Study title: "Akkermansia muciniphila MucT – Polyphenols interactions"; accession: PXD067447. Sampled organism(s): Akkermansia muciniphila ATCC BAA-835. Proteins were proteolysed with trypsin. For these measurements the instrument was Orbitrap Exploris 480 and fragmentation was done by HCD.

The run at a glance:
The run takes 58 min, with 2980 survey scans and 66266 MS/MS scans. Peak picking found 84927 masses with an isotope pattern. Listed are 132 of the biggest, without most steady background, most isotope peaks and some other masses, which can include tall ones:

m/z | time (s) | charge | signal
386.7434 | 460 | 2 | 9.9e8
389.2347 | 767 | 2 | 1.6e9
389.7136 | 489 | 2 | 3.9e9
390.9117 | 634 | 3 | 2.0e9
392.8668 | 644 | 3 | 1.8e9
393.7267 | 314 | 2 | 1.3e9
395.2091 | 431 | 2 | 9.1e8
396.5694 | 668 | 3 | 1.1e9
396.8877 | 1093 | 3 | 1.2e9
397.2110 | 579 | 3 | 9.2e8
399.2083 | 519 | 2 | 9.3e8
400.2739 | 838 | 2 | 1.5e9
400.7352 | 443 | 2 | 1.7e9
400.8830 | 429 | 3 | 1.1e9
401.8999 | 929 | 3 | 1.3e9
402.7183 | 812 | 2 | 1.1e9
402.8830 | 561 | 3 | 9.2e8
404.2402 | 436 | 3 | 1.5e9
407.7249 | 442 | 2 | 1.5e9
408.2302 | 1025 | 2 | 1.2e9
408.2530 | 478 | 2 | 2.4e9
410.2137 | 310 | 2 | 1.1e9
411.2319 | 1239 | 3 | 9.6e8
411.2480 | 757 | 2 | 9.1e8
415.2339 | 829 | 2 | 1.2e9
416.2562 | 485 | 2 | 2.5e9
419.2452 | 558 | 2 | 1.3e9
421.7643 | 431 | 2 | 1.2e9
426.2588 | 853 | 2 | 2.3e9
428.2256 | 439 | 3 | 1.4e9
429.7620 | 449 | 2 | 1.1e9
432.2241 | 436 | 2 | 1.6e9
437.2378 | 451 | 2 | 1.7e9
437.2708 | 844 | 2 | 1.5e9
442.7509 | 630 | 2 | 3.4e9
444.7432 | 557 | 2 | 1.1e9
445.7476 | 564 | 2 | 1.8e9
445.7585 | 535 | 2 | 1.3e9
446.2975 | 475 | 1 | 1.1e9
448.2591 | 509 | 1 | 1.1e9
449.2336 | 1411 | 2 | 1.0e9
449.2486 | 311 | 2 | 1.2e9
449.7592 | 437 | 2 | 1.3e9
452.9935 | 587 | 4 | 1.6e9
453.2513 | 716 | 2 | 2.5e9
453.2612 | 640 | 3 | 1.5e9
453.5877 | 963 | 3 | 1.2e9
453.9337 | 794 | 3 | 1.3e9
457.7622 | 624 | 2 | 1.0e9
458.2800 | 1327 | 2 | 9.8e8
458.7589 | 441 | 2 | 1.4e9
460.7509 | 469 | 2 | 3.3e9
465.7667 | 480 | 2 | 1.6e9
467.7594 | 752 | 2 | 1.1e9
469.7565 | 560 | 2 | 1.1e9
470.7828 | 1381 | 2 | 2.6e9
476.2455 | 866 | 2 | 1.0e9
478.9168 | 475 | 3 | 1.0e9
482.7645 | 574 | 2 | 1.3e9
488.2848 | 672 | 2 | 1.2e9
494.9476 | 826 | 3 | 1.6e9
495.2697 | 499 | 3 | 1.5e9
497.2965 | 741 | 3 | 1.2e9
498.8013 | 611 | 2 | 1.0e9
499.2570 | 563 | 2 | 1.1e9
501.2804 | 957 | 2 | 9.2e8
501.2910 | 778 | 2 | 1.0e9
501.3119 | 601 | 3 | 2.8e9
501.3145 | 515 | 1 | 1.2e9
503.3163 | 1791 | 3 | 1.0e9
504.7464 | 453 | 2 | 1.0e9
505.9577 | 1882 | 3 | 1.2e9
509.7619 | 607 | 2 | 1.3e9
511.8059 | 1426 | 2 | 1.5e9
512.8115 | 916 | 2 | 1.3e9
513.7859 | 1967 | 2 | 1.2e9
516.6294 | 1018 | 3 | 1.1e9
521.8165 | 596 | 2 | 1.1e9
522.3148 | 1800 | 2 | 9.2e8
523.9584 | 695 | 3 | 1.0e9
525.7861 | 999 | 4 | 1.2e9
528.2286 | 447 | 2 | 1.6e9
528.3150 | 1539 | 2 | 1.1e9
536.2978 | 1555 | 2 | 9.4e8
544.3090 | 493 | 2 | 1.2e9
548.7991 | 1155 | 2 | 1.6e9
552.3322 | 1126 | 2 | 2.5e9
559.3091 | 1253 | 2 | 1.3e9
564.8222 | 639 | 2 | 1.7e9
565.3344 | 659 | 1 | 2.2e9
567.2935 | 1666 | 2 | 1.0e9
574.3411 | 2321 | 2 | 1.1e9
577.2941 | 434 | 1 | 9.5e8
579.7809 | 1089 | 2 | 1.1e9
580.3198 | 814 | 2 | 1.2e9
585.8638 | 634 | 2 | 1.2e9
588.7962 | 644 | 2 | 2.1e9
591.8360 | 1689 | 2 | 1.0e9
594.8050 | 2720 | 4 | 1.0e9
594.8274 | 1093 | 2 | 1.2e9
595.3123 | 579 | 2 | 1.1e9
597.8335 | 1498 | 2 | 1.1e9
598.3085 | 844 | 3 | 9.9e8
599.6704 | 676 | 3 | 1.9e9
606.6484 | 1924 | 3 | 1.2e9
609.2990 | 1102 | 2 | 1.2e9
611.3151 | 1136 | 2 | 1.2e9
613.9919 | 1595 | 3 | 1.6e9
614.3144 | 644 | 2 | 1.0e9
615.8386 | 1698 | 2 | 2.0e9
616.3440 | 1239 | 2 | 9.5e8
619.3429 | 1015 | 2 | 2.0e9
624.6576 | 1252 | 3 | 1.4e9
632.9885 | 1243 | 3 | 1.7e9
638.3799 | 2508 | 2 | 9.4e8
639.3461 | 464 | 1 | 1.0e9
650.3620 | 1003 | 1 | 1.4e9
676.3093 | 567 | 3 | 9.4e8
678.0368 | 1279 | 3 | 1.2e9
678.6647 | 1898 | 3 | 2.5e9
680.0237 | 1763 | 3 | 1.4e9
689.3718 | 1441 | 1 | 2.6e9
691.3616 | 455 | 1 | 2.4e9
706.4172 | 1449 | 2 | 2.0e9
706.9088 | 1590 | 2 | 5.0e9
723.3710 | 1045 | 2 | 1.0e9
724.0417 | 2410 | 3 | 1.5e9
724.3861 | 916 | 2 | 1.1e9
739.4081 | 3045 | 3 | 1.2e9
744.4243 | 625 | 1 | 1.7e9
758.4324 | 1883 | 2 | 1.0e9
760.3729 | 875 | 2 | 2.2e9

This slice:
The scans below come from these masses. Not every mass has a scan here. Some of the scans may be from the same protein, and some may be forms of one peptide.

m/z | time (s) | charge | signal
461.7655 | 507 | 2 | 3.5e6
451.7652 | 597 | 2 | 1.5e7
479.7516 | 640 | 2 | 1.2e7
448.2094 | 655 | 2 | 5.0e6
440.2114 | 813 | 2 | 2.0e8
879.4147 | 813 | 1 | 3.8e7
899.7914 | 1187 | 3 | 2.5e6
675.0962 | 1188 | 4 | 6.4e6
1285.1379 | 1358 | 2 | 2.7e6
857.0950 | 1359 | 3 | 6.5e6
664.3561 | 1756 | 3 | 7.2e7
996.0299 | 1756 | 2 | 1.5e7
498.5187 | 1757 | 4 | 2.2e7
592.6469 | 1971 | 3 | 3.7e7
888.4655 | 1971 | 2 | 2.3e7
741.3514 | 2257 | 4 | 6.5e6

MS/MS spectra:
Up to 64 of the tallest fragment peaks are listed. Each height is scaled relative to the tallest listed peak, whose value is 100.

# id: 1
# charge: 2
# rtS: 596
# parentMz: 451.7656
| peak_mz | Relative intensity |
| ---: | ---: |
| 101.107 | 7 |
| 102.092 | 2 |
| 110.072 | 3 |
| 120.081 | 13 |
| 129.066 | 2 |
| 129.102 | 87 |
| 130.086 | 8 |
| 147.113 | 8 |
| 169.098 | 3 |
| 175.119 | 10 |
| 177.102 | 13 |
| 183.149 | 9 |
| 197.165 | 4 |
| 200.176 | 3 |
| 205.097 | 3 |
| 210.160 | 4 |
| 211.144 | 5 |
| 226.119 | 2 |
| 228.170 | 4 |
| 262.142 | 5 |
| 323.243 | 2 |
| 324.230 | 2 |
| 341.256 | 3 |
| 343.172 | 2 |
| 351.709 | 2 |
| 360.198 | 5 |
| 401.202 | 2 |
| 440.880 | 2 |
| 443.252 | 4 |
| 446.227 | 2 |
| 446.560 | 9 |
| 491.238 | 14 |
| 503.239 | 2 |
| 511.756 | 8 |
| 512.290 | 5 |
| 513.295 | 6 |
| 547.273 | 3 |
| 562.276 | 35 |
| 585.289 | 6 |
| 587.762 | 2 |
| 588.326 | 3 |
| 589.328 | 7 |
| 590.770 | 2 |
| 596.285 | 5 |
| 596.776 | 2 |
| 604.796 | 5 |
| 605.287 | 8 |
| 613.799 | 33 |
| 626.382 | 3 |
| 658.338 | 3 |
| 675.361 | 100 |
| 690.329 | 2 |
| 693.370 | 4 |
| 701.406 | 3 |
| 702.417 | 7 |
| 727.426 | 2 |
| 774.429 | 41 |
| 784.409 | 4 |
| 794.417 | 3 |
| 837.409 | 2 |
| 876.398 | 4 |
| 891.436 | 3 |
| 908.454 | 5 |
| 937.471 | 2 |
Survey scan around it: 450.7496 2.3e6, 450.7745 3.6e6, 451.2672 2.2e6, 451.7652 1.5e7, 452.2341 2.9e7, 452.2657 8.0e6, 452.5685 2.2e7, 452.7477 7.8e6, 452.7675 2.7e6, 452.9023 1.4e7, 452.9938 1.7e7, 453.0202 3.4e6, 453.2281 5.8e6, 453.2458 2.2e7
Plausible peptides:
* KVLAMANR (confident, 99%)
Protein: ATPase AAA-2 domain protein (Amuc_0059, B2ULB6)
Peaks accounted for: 675.361: y6, 774.429: y7, 562.276: y5, 491.238: y4, 175.119: y1, 101.107: a1, 360.198: y3, 211.144: b2-NH3, 228.170: b2, 443.252: prec-NH3^2, 210.160: b2-H2O, 200.176: a2, 658.338: y6-NH3, 341.256: b3, 324.230: b3-NH3, 323.243: b3-H2O, 343.172: y3-NH3

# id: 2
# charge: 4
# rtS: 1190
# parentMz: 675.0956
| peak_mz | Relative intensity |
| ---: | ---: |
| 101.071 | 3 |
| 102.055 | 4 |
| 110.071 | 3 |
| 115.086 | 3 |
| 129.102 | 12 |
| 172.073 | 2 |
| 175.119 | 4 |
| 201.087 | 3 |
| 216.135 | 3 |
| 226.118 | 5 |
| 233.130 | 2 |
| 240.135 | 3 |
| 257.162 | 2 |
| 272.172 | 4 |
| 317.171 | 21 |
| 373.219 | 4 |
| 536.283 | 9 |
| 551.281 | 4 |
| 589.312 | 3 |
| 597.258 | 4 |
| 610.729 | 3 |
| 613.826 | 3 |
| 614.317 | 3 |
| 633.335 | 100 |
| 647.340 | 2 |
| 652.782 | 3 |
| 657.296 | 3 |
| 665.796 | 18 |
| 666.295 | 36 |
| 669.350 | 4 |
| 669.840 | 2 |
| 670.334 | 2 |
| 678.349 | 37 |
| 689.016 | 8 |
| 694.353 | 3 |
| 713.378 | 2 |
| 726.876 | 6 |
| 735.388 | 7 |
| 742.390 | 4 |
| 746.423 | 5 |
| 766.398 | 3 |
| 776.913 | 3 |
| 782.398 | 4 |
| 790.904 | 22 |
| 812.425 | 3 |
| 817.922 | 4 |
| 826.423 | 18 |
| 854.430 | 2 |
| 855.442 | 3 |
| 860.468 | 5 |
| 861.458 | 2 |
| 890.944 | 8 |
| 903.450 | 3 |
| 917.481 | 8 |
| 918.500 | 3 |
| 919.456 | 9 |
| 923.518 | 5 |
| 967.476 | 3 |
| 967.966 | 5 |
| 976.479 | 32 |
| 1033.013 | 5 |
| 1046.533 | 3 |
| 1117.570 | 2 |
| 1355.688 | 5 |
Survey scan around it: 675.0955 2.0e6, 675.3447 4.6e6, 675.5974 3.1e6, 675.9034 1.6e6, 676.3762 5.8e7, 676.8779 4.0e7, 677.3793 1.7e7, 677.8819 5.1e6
Plausible peptides:
* KQVEEQIGRGTEPQAEGNIPYTPR (confident, 99%)
Protein: ATPase AAA-2 domain protein (Amuc_0059, B2ULB6)
Peaks accounted for: 633.335: y5, 678.349: b12^2, 976.479: b18^2, 790.904: b14^2, 317.171: y5^2, 826.423: b15^2, 919.456: b17^2, 536.283: y4, 917.481: y8, 689.016: b19^3, 890.944: b16^2, 726.876: b13^2, 967.966: b18-NH3^2, 226.118: int. PQ, 860.468: y7, 746.423: y6, 1033.013: b19^2, 1355.688: b12, 669.350: b12-H2O^2, 551.281: b15^3, 373.219: y3, 597.258: int. PQAEGN, 272.172: y2, 782.398: b14-NH3^2, 175.119: y1, 102.055: imm(E), 614.317: b5, 967.476: b18-H2O^2, 101.071: imm(Q), 201.087: int. AE, 1046.533: y9, 240.135: b2-NH3, 613.826: b11^2, 1117.570: y10, 669.840: b12-NH3^2, 172.073: int. GN, 257.162: b2

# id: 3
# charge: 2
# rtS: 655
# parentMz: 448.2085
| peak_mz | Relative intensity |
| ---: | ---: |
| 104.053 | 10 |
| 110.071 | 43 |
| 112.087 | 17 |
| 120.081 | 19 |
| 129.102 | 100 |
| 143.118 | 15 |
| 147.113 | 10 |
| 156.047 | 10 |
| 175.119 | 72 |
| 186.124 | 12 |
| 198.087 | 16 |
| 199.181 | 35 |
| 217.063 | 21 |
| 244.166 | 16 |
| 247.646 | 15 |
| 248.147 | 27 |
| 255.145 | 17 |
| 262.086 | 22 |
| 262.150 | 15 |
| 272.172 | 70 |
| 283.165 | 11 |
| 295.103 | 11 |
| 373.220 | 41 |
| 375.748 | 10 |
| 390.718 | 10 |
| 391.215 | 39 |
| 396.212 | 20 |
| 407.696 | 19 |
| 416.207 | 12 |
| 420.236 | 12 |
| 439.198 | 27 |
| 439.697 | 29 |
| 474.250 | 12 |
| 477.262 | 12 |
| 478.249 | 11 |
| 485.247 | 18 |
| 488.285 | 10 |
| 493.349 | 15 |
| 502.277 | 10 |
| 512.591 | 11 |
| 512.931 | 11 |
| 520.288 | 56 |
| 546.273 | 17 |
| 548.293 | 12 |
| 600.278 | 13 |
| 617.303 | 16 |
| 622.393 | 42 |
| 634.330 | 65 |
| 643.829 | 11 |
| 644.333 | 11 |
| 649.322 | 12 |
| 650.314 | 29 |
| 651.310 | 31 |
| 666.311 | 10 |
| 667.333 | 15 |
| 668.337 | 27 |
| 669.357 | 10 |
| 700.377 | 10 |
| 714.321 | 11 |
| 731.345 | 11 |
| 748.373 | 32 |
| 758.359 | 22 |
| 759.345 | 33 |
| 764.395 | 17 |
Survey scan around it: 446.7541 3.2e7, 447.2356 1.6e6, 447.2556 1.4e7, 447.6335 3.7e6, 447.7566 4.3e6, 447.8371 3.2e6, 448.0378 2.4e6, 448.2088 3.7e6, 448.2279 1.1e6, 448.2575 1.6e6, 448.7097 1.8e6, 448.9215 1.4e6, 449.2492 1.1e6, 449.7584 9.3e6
Plausible peptides:
* M[+15.9949]NNFTPR (confident, 99%)
Protein: ATPase AAA-2 domain protein (Amuc_0059, B2ULB6)
Peaks accounted for: 175.119: y1, 272.172: y2, 634.330: y5, 520.288: y4, 373.220: y3, 748.373: y6, 439.697: prec-NH3^2, 262.086: b2, 120.081: imm(F), 255.145: y2-NH3, 112.087: imm(R-NH3), 198.087: b2-CH4SO, 617.303: y5-NH3, 416.207: prec-CH4SO^2, 731.345: y6-NH3, 104.053: imm(M), 502.277: y4-H2O

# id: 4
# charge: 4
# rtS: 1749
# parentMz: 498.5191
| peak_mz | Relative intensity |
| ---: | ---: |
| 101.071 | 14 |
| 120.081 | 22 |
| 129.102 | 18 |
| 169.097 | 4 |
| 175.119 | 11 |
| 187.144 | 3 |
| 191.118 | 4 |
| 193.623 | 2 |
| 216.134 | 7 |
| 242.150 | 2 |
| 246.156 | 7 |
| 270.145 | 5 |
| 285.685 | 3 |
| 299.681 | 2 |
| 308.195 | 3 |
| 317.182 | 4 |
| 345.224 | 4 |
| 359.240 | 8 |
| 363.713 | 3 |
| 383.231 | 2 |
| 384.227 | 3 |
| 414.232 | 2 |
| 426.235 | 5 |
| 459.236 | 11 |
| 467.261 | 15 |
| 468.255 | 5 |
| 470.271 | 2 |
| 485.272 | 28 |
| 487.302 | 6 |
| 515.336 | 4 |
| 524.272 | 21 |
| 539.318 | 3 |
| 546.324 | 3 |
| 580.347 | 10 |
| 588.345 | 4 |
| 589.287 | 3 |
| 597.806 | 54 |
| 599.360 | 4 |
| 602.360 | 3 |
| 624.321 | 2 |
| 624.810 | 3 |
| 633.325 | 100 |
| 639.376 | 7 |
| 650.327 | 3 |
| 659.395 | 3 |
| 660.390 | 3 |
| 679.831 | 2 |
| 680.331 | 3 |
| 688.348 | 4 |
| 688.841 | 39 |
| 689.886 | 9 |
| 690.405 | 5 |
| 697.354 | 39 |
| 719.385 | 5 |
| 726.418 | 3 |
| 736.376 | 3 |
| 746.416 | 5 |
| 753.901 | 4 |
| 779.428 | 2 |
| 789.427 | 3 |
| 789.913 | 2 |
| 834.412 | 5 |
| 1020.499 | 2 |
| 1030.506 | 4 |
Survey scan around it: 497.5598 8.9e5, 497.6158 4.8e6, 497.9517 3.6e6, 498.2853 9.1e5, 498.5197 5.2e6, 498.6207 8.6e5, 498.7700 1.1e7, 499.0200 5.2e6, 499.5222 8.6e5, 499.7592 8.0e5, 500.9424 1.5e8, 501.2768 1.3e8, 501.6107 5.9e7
Plausible peptides:
* SKTPALQAFGRDMTQLAR (confident, 99%)
Protein: ATPase AAA-2 domain protein (Amuc_0059, B2ULB6)
Peaks accounted for: 633.325: y11^2, 597.806: y10^2, 688.841: y12-NH3^2, 697.354: y12^2, 485.272: b5, 120.081: imm(F), 524.272: y9^2, 467.261: b5-H2O, 101.071: imm(Q), 175.119: y1, 580.347: b6-H2O, 359.240: y3, 216.134: b2, 246.156: y2, 487.302: y4, 270.145: int. TPA, 834.412: y7, 719.385: y6, 317.182: b3, 1030.506: y9-NH3, 753.901: y13^2, 688.348: y12-H2O^2, 588.345: y5, 169.097: int. PA, 384.227: int. ALQA, 589.287: y10-NH3^2, 624.810: y11-NH3^2, 726.418: b7, 363.713: b7^2, 242.150: int. LQ, 414.232: b4, 383.231: int. TPAL, 470.271: y4-NH3, 299.681: b6^2, 624.321: y11-H2O^2

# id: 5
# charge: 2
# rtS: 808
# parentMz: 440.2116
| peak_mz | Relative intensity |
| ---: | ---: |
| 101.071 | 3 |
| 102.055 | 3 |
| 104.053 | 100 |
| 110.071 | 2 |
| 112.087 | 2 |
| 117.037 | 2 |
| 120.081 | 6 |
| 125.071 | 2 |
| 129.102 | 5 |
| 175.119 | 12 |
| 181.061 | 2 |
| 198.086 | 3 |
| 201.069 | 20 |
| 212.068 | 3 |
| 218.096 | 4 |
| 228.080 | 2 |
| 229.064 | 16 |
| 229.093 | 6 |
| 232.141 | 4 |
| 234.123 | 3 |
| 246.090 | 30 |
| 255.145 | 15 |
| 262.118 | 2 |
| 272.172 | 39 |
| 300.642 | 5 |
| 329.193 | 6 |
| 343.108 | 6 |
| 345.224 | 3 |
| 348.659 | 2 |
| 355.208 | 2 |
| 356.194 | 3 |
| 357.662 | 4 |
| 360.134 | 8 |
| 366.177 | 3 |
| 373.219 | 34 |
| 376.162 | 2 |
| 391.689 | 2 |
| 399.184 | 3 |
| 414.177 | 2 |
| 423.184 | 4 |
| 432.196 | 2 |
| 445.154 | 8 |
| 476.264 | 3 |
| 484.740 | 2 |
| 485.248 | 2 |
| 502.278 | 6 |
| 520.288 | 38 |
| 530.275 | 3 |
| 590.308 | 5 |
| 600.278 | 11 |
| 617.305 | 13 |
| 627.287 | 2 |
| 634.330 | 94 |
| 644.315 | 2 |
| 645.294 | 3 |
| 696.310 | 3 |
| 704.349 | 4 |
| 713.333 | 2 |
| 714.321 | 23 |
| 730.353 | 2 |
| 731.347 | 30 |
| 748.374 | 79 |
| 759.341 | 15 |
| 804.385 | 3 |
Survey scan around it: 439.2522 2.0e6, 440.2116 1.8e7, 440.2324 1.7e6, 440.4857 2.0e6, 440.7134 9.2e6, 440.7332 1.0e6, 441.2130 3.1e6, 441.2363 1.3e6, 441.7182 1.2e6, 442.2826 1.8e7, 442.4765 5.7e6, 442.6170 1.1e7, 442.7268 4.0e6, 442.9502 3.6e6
Against scan 3, this peptide measures about 15.99 Da lighter. Shared peaks include scan 3's y1, y2, y3, y4, y5 and y6. Shifted by that mass: scan 3's b2 to 246.090.
Plausible peptides:
* MNNFTPR (confident, 99%)
Protein: ATPase AAA-2 domain protein (Amuc_0059, B2ULB6)
Peaks accounted for: 104.053: imm(M), 634.330: y5, 748.374: y6, 272.172: y2, 520.288: y4, 373.219: y3, 731.347: y6-NH3, 246.090: b2, 229.064: b2-NH3, 255.145: y2-NH3, 617.305: y5-NH3, 175.119: y1, 360.134: b3, 229.093: int. NN, 343.108: b3-NH3, 502.278: y4-H2O, 120.081: imm(F), 218.096: a2, 234.123: int. NF-CO, 366.177: y6-NH3^2, 356.194: y3-NH3, 228.080: b2-H2O, 355.208: y3-H2O, 376.162: int. NNF, 112.087: imm(R-NH3), 262.118: int. NF

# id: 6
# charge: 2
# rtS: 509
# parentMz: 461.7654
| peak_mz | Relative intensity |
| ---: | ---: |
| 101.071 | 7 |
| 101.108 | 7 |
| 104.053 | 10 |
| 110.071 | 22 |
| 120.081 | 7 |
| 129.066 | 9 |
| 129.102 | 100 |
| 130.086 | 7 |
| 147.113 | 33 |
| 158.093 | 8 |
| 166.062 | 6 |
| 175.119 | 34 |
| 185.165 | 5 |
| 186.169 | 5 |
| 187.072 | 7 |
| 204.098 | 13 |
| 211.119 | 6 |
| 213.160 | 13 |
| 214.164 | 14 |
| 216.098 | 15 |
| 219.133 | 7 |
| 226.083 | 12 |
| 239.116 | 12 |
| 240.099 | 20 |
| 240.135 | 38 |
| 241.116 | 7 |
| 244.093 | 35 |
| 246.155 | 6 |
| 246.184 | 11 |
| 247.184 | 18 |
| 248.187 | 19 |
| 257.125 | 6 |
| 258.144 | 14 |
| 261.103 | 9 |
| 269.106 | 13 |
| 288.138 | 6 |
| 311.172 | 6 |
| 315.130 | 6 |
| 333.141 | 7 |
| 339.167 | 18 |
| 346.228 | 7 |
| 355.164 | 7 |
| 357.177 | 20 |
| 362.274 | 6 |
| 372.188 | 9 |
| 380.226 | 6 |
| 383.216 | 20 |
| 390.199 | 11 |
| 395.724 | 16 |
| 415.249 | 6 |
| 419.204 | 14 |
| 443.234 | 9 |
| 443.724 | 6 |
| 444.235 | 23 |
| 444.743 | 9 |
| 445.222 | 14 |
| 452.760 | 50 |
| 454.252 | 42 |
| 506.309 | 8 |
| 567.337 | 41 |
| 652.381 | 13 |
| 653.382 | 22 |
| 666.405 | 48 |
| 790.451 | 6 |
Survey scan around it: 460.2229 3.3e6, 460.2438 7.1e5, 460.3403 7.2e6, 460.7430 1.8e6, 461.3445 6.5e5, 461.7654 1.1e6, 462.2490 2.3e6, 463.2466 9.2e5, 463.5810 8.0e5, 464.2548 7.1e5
Plausible peptides:
* QQVLAHAR (confident, 99%)
Protein: ATPase AAA-2 domain protein (Amuc_0059, B2ULB6)
Peaks accounted for: 452.760: prec-H2O^2, 666.405: y6, 454.252: y4, 567.337: y5, 175.119: y1, 110.071: imm(H), 240.099: b2-NH3, 383.216: y3, 339.167: b3-NH3, 239.116: b2-H2O, 158.093: y1-NH3, 101.071: a1, 257.125: b2, 246.155: y2

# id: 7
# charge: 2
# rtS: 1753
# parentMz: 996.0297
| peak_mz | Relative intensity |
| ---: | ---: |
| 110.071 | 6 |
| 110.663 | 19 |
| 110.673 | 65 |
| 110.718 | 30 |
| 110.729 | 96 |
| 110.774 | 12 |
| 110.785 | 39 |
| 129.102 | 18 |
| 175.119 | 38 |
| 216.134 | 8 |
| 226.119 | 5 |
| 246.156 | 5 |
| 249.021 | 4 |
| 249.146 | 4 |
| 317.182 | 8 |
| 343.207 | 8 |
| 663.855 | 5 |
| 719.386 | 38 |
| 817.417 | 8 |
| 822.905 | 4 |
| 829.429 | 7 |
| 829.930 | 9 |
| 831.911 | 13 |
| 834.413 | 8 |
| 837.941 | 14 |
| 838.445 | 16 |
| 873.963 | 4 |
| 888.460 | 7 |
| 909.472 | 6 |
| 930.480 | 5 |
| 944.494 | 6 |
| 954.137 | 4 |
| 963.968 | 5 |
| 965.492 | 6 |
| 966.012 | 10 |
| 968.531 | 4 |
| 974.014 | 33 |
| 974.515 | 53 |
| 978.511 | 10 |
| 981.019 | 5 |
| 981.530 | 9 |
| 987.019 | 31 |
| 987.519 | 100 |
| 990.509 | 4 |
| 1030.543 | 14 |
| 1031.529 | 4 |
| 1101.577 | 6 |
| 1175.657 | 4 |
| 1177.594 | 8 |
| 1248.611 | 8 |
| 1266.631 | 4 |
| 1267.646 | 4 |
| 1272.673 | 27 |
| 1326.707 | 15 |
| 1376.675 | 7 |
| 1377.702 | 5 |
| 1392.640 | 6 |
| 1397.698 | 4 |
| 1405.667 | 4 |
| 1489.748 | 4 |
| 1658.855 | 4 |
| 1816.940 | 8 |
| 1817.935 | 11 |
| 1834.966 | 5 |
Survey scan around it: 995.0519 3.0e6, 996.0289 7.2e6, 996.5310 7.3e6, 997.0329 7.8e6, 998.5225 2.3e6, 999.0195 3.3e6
The same neutral mass as scan 4, in a different charge state and at about the same time. Recurring here: scan 4's b2, b3, y1, y2, y6 and y7.
Plausible peptides:
* SKTPALQAFGRDMTQLAR (fairly confident, 90%)
Protein: ATPase AAA-2 domain protein (Amuc_0059, B2ULB6)
Peaks accounted for: 987.519: prec-NH3^2, 719.386: y6, 175.119: y1, 987.019: prec-H2O^2, 1272.673: b12, 838.445: y15^2 13C, 837.941: y15^2, 1817.935: b17 13C, 829.930: y15-NH3^2 13C, 1248.611: y11-NH3, 317.182: b3, 216.134: b2, 1816.940: b17, 834.413: y7, 829.429: y15-NH3^2, 1376.675: y12-NH3, 888.460: y16^2, 246.156: y2, 990.509: y8, 1489.748: y13-NH3

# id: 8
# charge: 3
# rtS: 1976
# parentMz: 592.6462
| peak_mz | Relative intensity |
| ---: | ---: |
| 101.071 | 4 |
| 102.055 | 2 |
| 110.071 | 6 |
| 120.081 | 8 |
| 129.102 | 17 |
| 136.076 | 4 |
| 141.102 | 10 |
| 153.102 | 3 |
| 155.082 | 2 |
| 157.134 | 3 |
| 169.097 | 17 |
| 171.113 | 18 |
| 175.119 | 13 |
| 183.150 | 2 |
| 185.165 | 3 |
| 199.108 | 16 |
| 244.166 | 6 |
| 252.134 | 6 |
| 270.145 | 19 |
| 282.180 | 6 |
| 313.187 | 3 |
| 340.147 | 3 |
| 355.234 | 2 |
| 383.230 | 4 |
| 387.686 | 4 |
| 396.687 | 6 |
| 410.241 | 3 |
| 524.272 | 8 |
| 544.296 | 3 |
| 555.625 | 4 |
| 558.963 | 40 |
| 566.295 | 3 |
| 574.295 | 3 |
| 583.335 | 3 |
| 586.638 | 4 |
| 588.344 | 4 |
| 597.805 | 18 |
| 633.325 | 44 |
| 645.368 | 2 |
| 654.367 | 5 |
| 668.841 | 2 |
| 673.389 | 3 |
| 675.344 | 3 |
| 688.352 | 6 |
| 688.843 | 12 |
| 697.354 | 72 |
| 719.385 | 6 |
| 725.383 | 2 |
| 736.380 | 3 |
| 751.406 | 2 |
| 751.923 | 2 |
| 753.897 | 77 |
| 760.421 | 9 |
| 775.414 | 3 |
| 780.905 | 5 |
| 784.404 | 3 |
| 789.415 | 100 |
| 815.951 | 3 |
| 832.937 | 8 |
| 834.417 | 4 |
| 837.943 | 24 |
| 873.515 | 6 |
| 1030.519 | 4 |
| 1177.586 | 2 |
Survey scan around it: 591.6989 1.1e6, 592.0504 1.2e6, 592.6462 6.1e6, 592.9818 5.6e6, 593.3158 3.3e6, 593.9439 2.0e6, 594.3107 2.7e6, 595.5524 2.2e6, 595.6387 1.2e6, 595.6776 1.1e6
Against scan 7, this peptide measures about 215.13 Da lighter. The peaks in common include scan 7's y1, y6, y7 and y15^2.
Plausible peptides:
* TPALQAFGRDMTQLAR (confident, 99%)
Protein: ATPase AAA-2 domain protein (Amuc_0059, B2ULB6)
Peaks accounted for: 789.415: y14^2, 753.897: y13^2, 697.354: y12^2, 633.325: y11^2, 558.963: y15^3, 837.943: y15^2, 270.145: b3, 597.805: y10^2, 171.113: a2, 169.097: int. PA, 199.108: b2, 175.119: y1, 688.843: y12-NH3^2, 141.102: int. PA-CO, 120.081: imm(F), 524.272: y9^2, 282.180: int. PAL, 252.134: b3-H2O, 719.385: y6, 688.352: y12-H2O^2, 780.905: y14-NH3^2, 586.638: prec-H2O^3, 834.417: y7, 588.344: y5, 1030.519: y9-NH3, 383.230: b4, 101.071: imm(Q), 410.241: int. PALQ, 313.187: int. ALQ, 1177.586: y10-NH3, 355.234: a4

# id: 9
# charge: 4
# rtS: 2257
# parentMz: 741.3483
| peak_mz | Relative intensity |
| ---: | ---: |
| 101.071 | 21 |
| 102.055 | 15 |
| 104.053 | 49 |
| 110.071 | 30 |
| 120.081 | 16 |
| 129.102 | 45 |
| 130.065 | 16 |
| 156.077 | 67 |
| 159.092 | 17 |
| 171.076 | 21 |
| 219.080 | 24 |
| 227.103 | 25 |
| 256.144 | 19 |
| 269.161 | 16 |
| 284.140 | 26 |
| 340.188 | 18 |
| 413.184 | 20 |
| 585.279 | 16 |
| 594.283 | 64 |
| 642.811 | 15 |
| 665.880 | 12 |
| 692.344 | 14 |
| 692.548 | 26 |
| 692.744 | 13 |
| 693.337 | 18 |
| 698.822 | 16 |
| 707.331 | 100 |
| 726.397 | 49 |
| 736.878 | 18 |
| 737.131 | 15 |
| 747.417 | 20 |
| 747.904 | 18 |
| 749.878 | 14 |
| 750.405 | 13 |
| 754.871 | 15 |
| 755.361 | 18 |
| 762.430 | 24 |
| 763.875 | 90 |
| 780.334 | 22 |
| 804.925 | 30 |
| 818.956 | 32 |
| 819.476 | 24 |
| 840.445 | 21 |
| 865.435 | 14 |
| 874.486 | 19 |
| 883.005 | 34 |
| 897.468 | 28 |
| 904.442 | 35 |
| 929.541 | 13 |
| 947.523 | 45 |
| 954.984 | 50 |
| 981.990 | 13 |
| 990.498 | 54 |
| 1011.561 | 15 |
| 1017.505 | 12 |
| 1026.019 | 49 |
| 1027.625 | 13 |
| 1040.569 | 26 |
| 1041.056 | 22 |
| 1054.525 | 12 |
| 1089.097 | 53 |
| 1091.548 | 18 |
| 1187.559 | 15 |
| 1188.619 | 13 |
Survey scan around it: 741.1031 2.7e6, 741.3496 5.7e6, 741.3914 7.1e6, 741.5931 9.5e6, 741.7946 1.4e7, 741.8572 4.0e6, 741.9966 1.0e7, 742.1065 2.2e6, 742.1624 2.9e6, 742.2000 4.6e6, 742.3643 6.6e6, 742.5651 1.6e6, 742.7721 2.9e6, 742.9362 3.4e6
Plausible peptides:
* QSTMGFGAMAADNADYAAMKEKILEAAR isolated at M+1 (fairly confident, 90%)
Protein: ATPase AAA-2 domain protein (Amuc_0059, B2ULB6)
Peaks accounted for: 990.498: y18^2, 954.984: y17^2, 1026.019: y19^2, 104.053: imm(M), 804.925: y14^2, 897.468: y16^2, 780.334: b8, 840.445: y15^2, 101.071: a1, 747.417: y13^2, 1091.548: y20^2, 120.081: imm(F), 102.055: imm(E), 981.990: y18-NH3^2, 929.541: y8, 665.880: y12^2, 1017.505: y19-NH3^2

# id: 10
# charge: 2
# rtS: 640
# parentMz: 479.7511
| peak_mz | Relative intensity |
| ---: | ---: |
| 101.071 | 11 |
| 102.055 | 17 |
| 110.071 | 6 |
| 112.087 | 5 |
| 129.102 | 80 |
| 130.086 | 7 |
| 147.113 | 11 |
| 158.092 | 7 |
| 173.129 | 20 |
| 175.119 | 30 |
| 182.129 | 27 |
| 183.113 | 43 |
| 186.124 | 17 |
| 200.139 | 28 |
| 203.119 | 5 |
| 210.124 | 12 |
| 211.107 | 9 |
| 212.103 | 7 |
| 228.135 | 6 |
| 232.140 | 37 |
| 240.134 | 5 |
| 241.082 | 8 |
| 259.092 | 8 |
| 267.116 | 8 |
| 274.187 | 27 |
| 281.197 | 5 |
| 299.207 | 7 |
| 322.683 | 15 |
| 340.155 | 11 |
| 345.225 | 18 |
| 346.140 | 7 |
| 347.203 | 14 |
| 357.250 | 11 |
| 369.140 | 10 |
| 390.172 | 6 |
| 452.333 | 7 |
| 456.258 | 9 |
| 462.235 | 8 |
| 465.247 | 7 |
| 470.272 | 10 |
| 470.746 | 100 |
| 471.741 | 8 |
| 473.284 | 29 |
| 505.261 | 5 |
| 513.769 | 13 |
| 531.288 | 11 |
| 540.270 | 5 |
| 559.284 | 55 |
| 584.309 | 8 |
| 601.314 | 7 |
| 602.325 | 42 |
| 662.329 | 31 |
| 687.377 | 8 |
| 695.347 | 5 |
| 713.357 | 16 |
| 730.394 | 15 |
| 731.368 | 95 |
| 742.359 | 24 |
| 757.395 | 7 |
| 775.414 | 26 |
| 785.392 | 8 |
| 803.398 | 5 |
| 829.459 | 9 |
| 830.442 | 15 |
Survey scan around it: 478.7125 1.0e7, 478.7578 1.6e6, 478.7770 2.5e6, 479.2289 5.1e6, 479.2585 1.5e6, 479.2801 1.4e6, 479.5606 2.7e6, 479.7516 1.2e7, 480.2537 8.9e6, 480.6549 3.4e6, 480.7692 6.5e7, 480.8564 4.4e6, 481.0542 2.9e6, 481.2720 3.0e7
Plausible peptides:
* QVEEQIGR (confident, 99%)
Protein: ATPase AAA-2 domain protein (Amuc_0059, B2ULB6)
Peaks accounted for: 470.746: prec-H2O^2, 731.368: y6, 602.325: y5, 232.140: y2, 175.119: y1, 473.284: y4, 200.139: a2, 345.225: y3, 102.055: imm(E), 713.357: y6-H2O, 830.442: y7, 210.124: b2-H2O, 101.071: a1, 211.107: b2-NH3, 456.258: y4-NH3, 584.309: y5-H2O, 259.092: int. EE, 241.082: int. EE-H2O, 158.092: y1-NH3, 228.135: b2, 112.087: imm(R-NH3)

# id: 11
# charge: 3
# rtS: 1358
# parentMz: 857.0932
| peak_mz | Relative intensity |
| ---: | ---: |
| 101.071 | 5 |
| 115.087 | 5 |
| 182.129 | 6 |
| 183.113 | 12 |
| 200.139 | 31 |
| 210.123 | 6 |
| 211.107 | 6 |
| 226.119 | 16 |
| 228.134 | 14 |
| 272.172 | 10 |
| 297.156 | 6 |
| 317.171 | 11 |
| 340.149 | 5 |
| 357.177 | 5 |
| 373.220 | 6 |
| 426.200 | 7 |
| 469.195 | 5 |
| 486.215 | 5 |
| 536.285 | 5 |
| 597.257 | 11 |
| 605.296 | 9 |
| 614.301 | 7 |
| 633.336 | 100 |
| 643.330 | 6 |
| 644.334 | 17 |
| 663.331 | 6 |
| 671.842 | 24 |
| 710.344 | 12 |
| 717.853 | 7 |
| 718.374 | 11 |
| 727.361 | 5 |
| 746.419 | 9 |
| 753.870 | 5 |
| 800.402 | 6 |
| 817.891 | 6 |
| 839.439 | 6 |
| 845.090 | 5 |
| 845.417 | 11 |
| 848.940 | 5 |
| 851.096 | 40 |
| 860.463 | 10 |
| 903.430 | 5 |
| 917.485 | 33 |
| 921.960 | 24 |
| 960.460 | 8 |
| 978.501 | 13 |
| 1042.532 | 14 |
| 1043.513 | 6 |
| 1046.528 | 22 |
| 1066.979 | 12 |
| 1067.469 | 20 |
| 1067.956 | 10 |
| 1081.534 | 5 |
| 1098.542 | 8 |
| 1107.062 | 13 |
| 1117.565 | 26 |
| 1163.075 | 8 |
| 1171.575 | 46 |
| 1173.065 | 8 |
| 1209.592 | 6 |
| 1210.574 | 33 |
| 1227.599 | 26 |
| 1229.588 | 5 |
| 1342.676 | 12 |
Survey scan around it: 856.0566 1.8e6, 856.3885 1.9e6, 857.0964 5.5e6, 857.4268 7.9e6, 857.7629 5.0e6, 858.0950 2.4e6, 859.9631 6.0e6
Against scan 2, the neutral mass is about 128.10 Da lighter. Recurring here: scan 2's y4, y5, y5^2, y6, y7, y8, y9 and y10. Shifted by that mass, divided by the ion's charge: that scan's b5 to 486.215 (b4 here), b12 to 1227.599 (b11 here), b12^2 to 614.301 (b11^2 here).
Plausible peptides:
* QVEEQIGRGTEPQAEGNIPYTPR (confident, 99%)
Protein: ATPase AAA-2 domain protein (Amuc_0059, B2ULB6)
Peaks accounted for: 633.336: y5, 1171.575: y21^2, 851.096: prec-H2O^3, 917.485: y8, 1210.574: b11-NH3, 200.139: a2, 1117.565: y10, 1227.599: b11, 671.842: y12^2, 921.960: y17^2, 1046.528: y9, 226.119: int. PQ, 1042.532: y19^2, 228.134: b2, 1107.062: y20^2, 978.501: y18^2, 1342.676: y12, 597.257: b5-NH3, 317.171: y5^2, 272.172: y2, 860.463: y7, 605.296: b11-H2O^2, 746.419: y6, 960.460: b18-NH3^2, 717.853: b13-H2O^2, 426.200: int. EPQA, 614.301: b11^2, 663.331: y12-NH3^2, 210.123: b2-H2O, 297.156: int. PQA, 1209.592: b11-H2O, 211.107: b2-NH3, 817.891: b15-H2O^2, 373.220: y3, 536.285: y4, 101.071: a1, 469.195: b4-NH3, 753.870: b14-NH3^2, 357.177: b3, 340.149: b3-NH3, 903.430: b17-H2O^2, 1081.534: b10-NH3, 727.361: b6, 486.215: b4

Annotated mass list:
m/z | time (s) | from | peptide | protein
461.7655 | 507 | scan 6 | QQVLAHAR | ATPase AAA-2 domain protein (B2ULB6)
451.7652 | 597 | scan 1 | KVLAMANR | ATPase AAA-2 domain protein (B2ULB6)
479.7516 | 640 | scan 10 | QVEEQIGR | ATPase AAA-2 domain protein (B2ULB6)
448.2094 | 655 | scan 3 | M[+15.9949]NNFTPR | ATPase AAA-2 domain protein (B2ULB6)
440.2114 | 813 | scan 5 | MNNFTPR | ATPase AAA-2 domain protein (B2ULB6)
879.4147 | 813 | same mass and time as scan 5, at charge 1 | MNNFTPR | ATPase AAA-2 domain protein (B2ULB6)
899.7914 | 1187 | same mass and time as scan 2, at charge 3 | KQVEEQIGRGTEPQAEGNIPYTPR | ATPase AAA-2 domain protein (B2ULB6)
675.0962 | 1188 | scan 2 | KQVEEQIGRGTEPQAEGNIPYTPR | ATPase AAA-2 domain protein (B2ULB6)
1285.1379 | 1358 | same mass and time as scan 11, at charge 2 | QVEEQIGRGTEPQAEGNIPYTPR | ATPase AAA-2 domain protein (B2ULB6)
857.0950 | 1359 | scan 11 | QVEEQIGRGTEPQAEGNIPYTPR | ATPase AAA-2 domain protein (B2ULB6)
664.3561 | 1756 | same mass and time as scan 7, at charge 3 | SKTPALQAFGRDMTQLAR | ATPase AAA-2 domain protein (B2ULB6)
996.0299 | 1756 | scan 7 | SKTPALQAFGRDMTQLAR | ATPase AAA-2 domain protein (B2ULB6)
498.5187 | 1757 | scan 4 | SKTPALQAFGRDMTQLAR | ATPase AAA-2 domain protein (B2ULB6)
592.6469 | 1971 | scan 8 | TPALQAFGRDMTQLAR | ATPase AAA-2 domain protein (B2ULB6)
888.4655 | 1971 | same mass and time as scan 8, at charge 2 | TPALQAFGRDMTQLAR | ATPase AAA-2 domain protein (B2ULB6)
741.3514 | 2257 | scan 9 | QSTMGFGAMAADNADYAAMKEKILEAAR isolated at M+1 | ATPase AAA-2 domain protein (B2ULB6)

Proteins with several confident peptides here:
- Scans 1, 2, 3, 4, 5, 6, 7, 8, 9, 10 and 11: 9 peptides of ATPase AAA-2 domain protein (Amuc_0059, B2ULB6). These scans cover residues 1-7, 9-16, 60-83, 86-93, 187-204 and 697-724 of its 860 residues.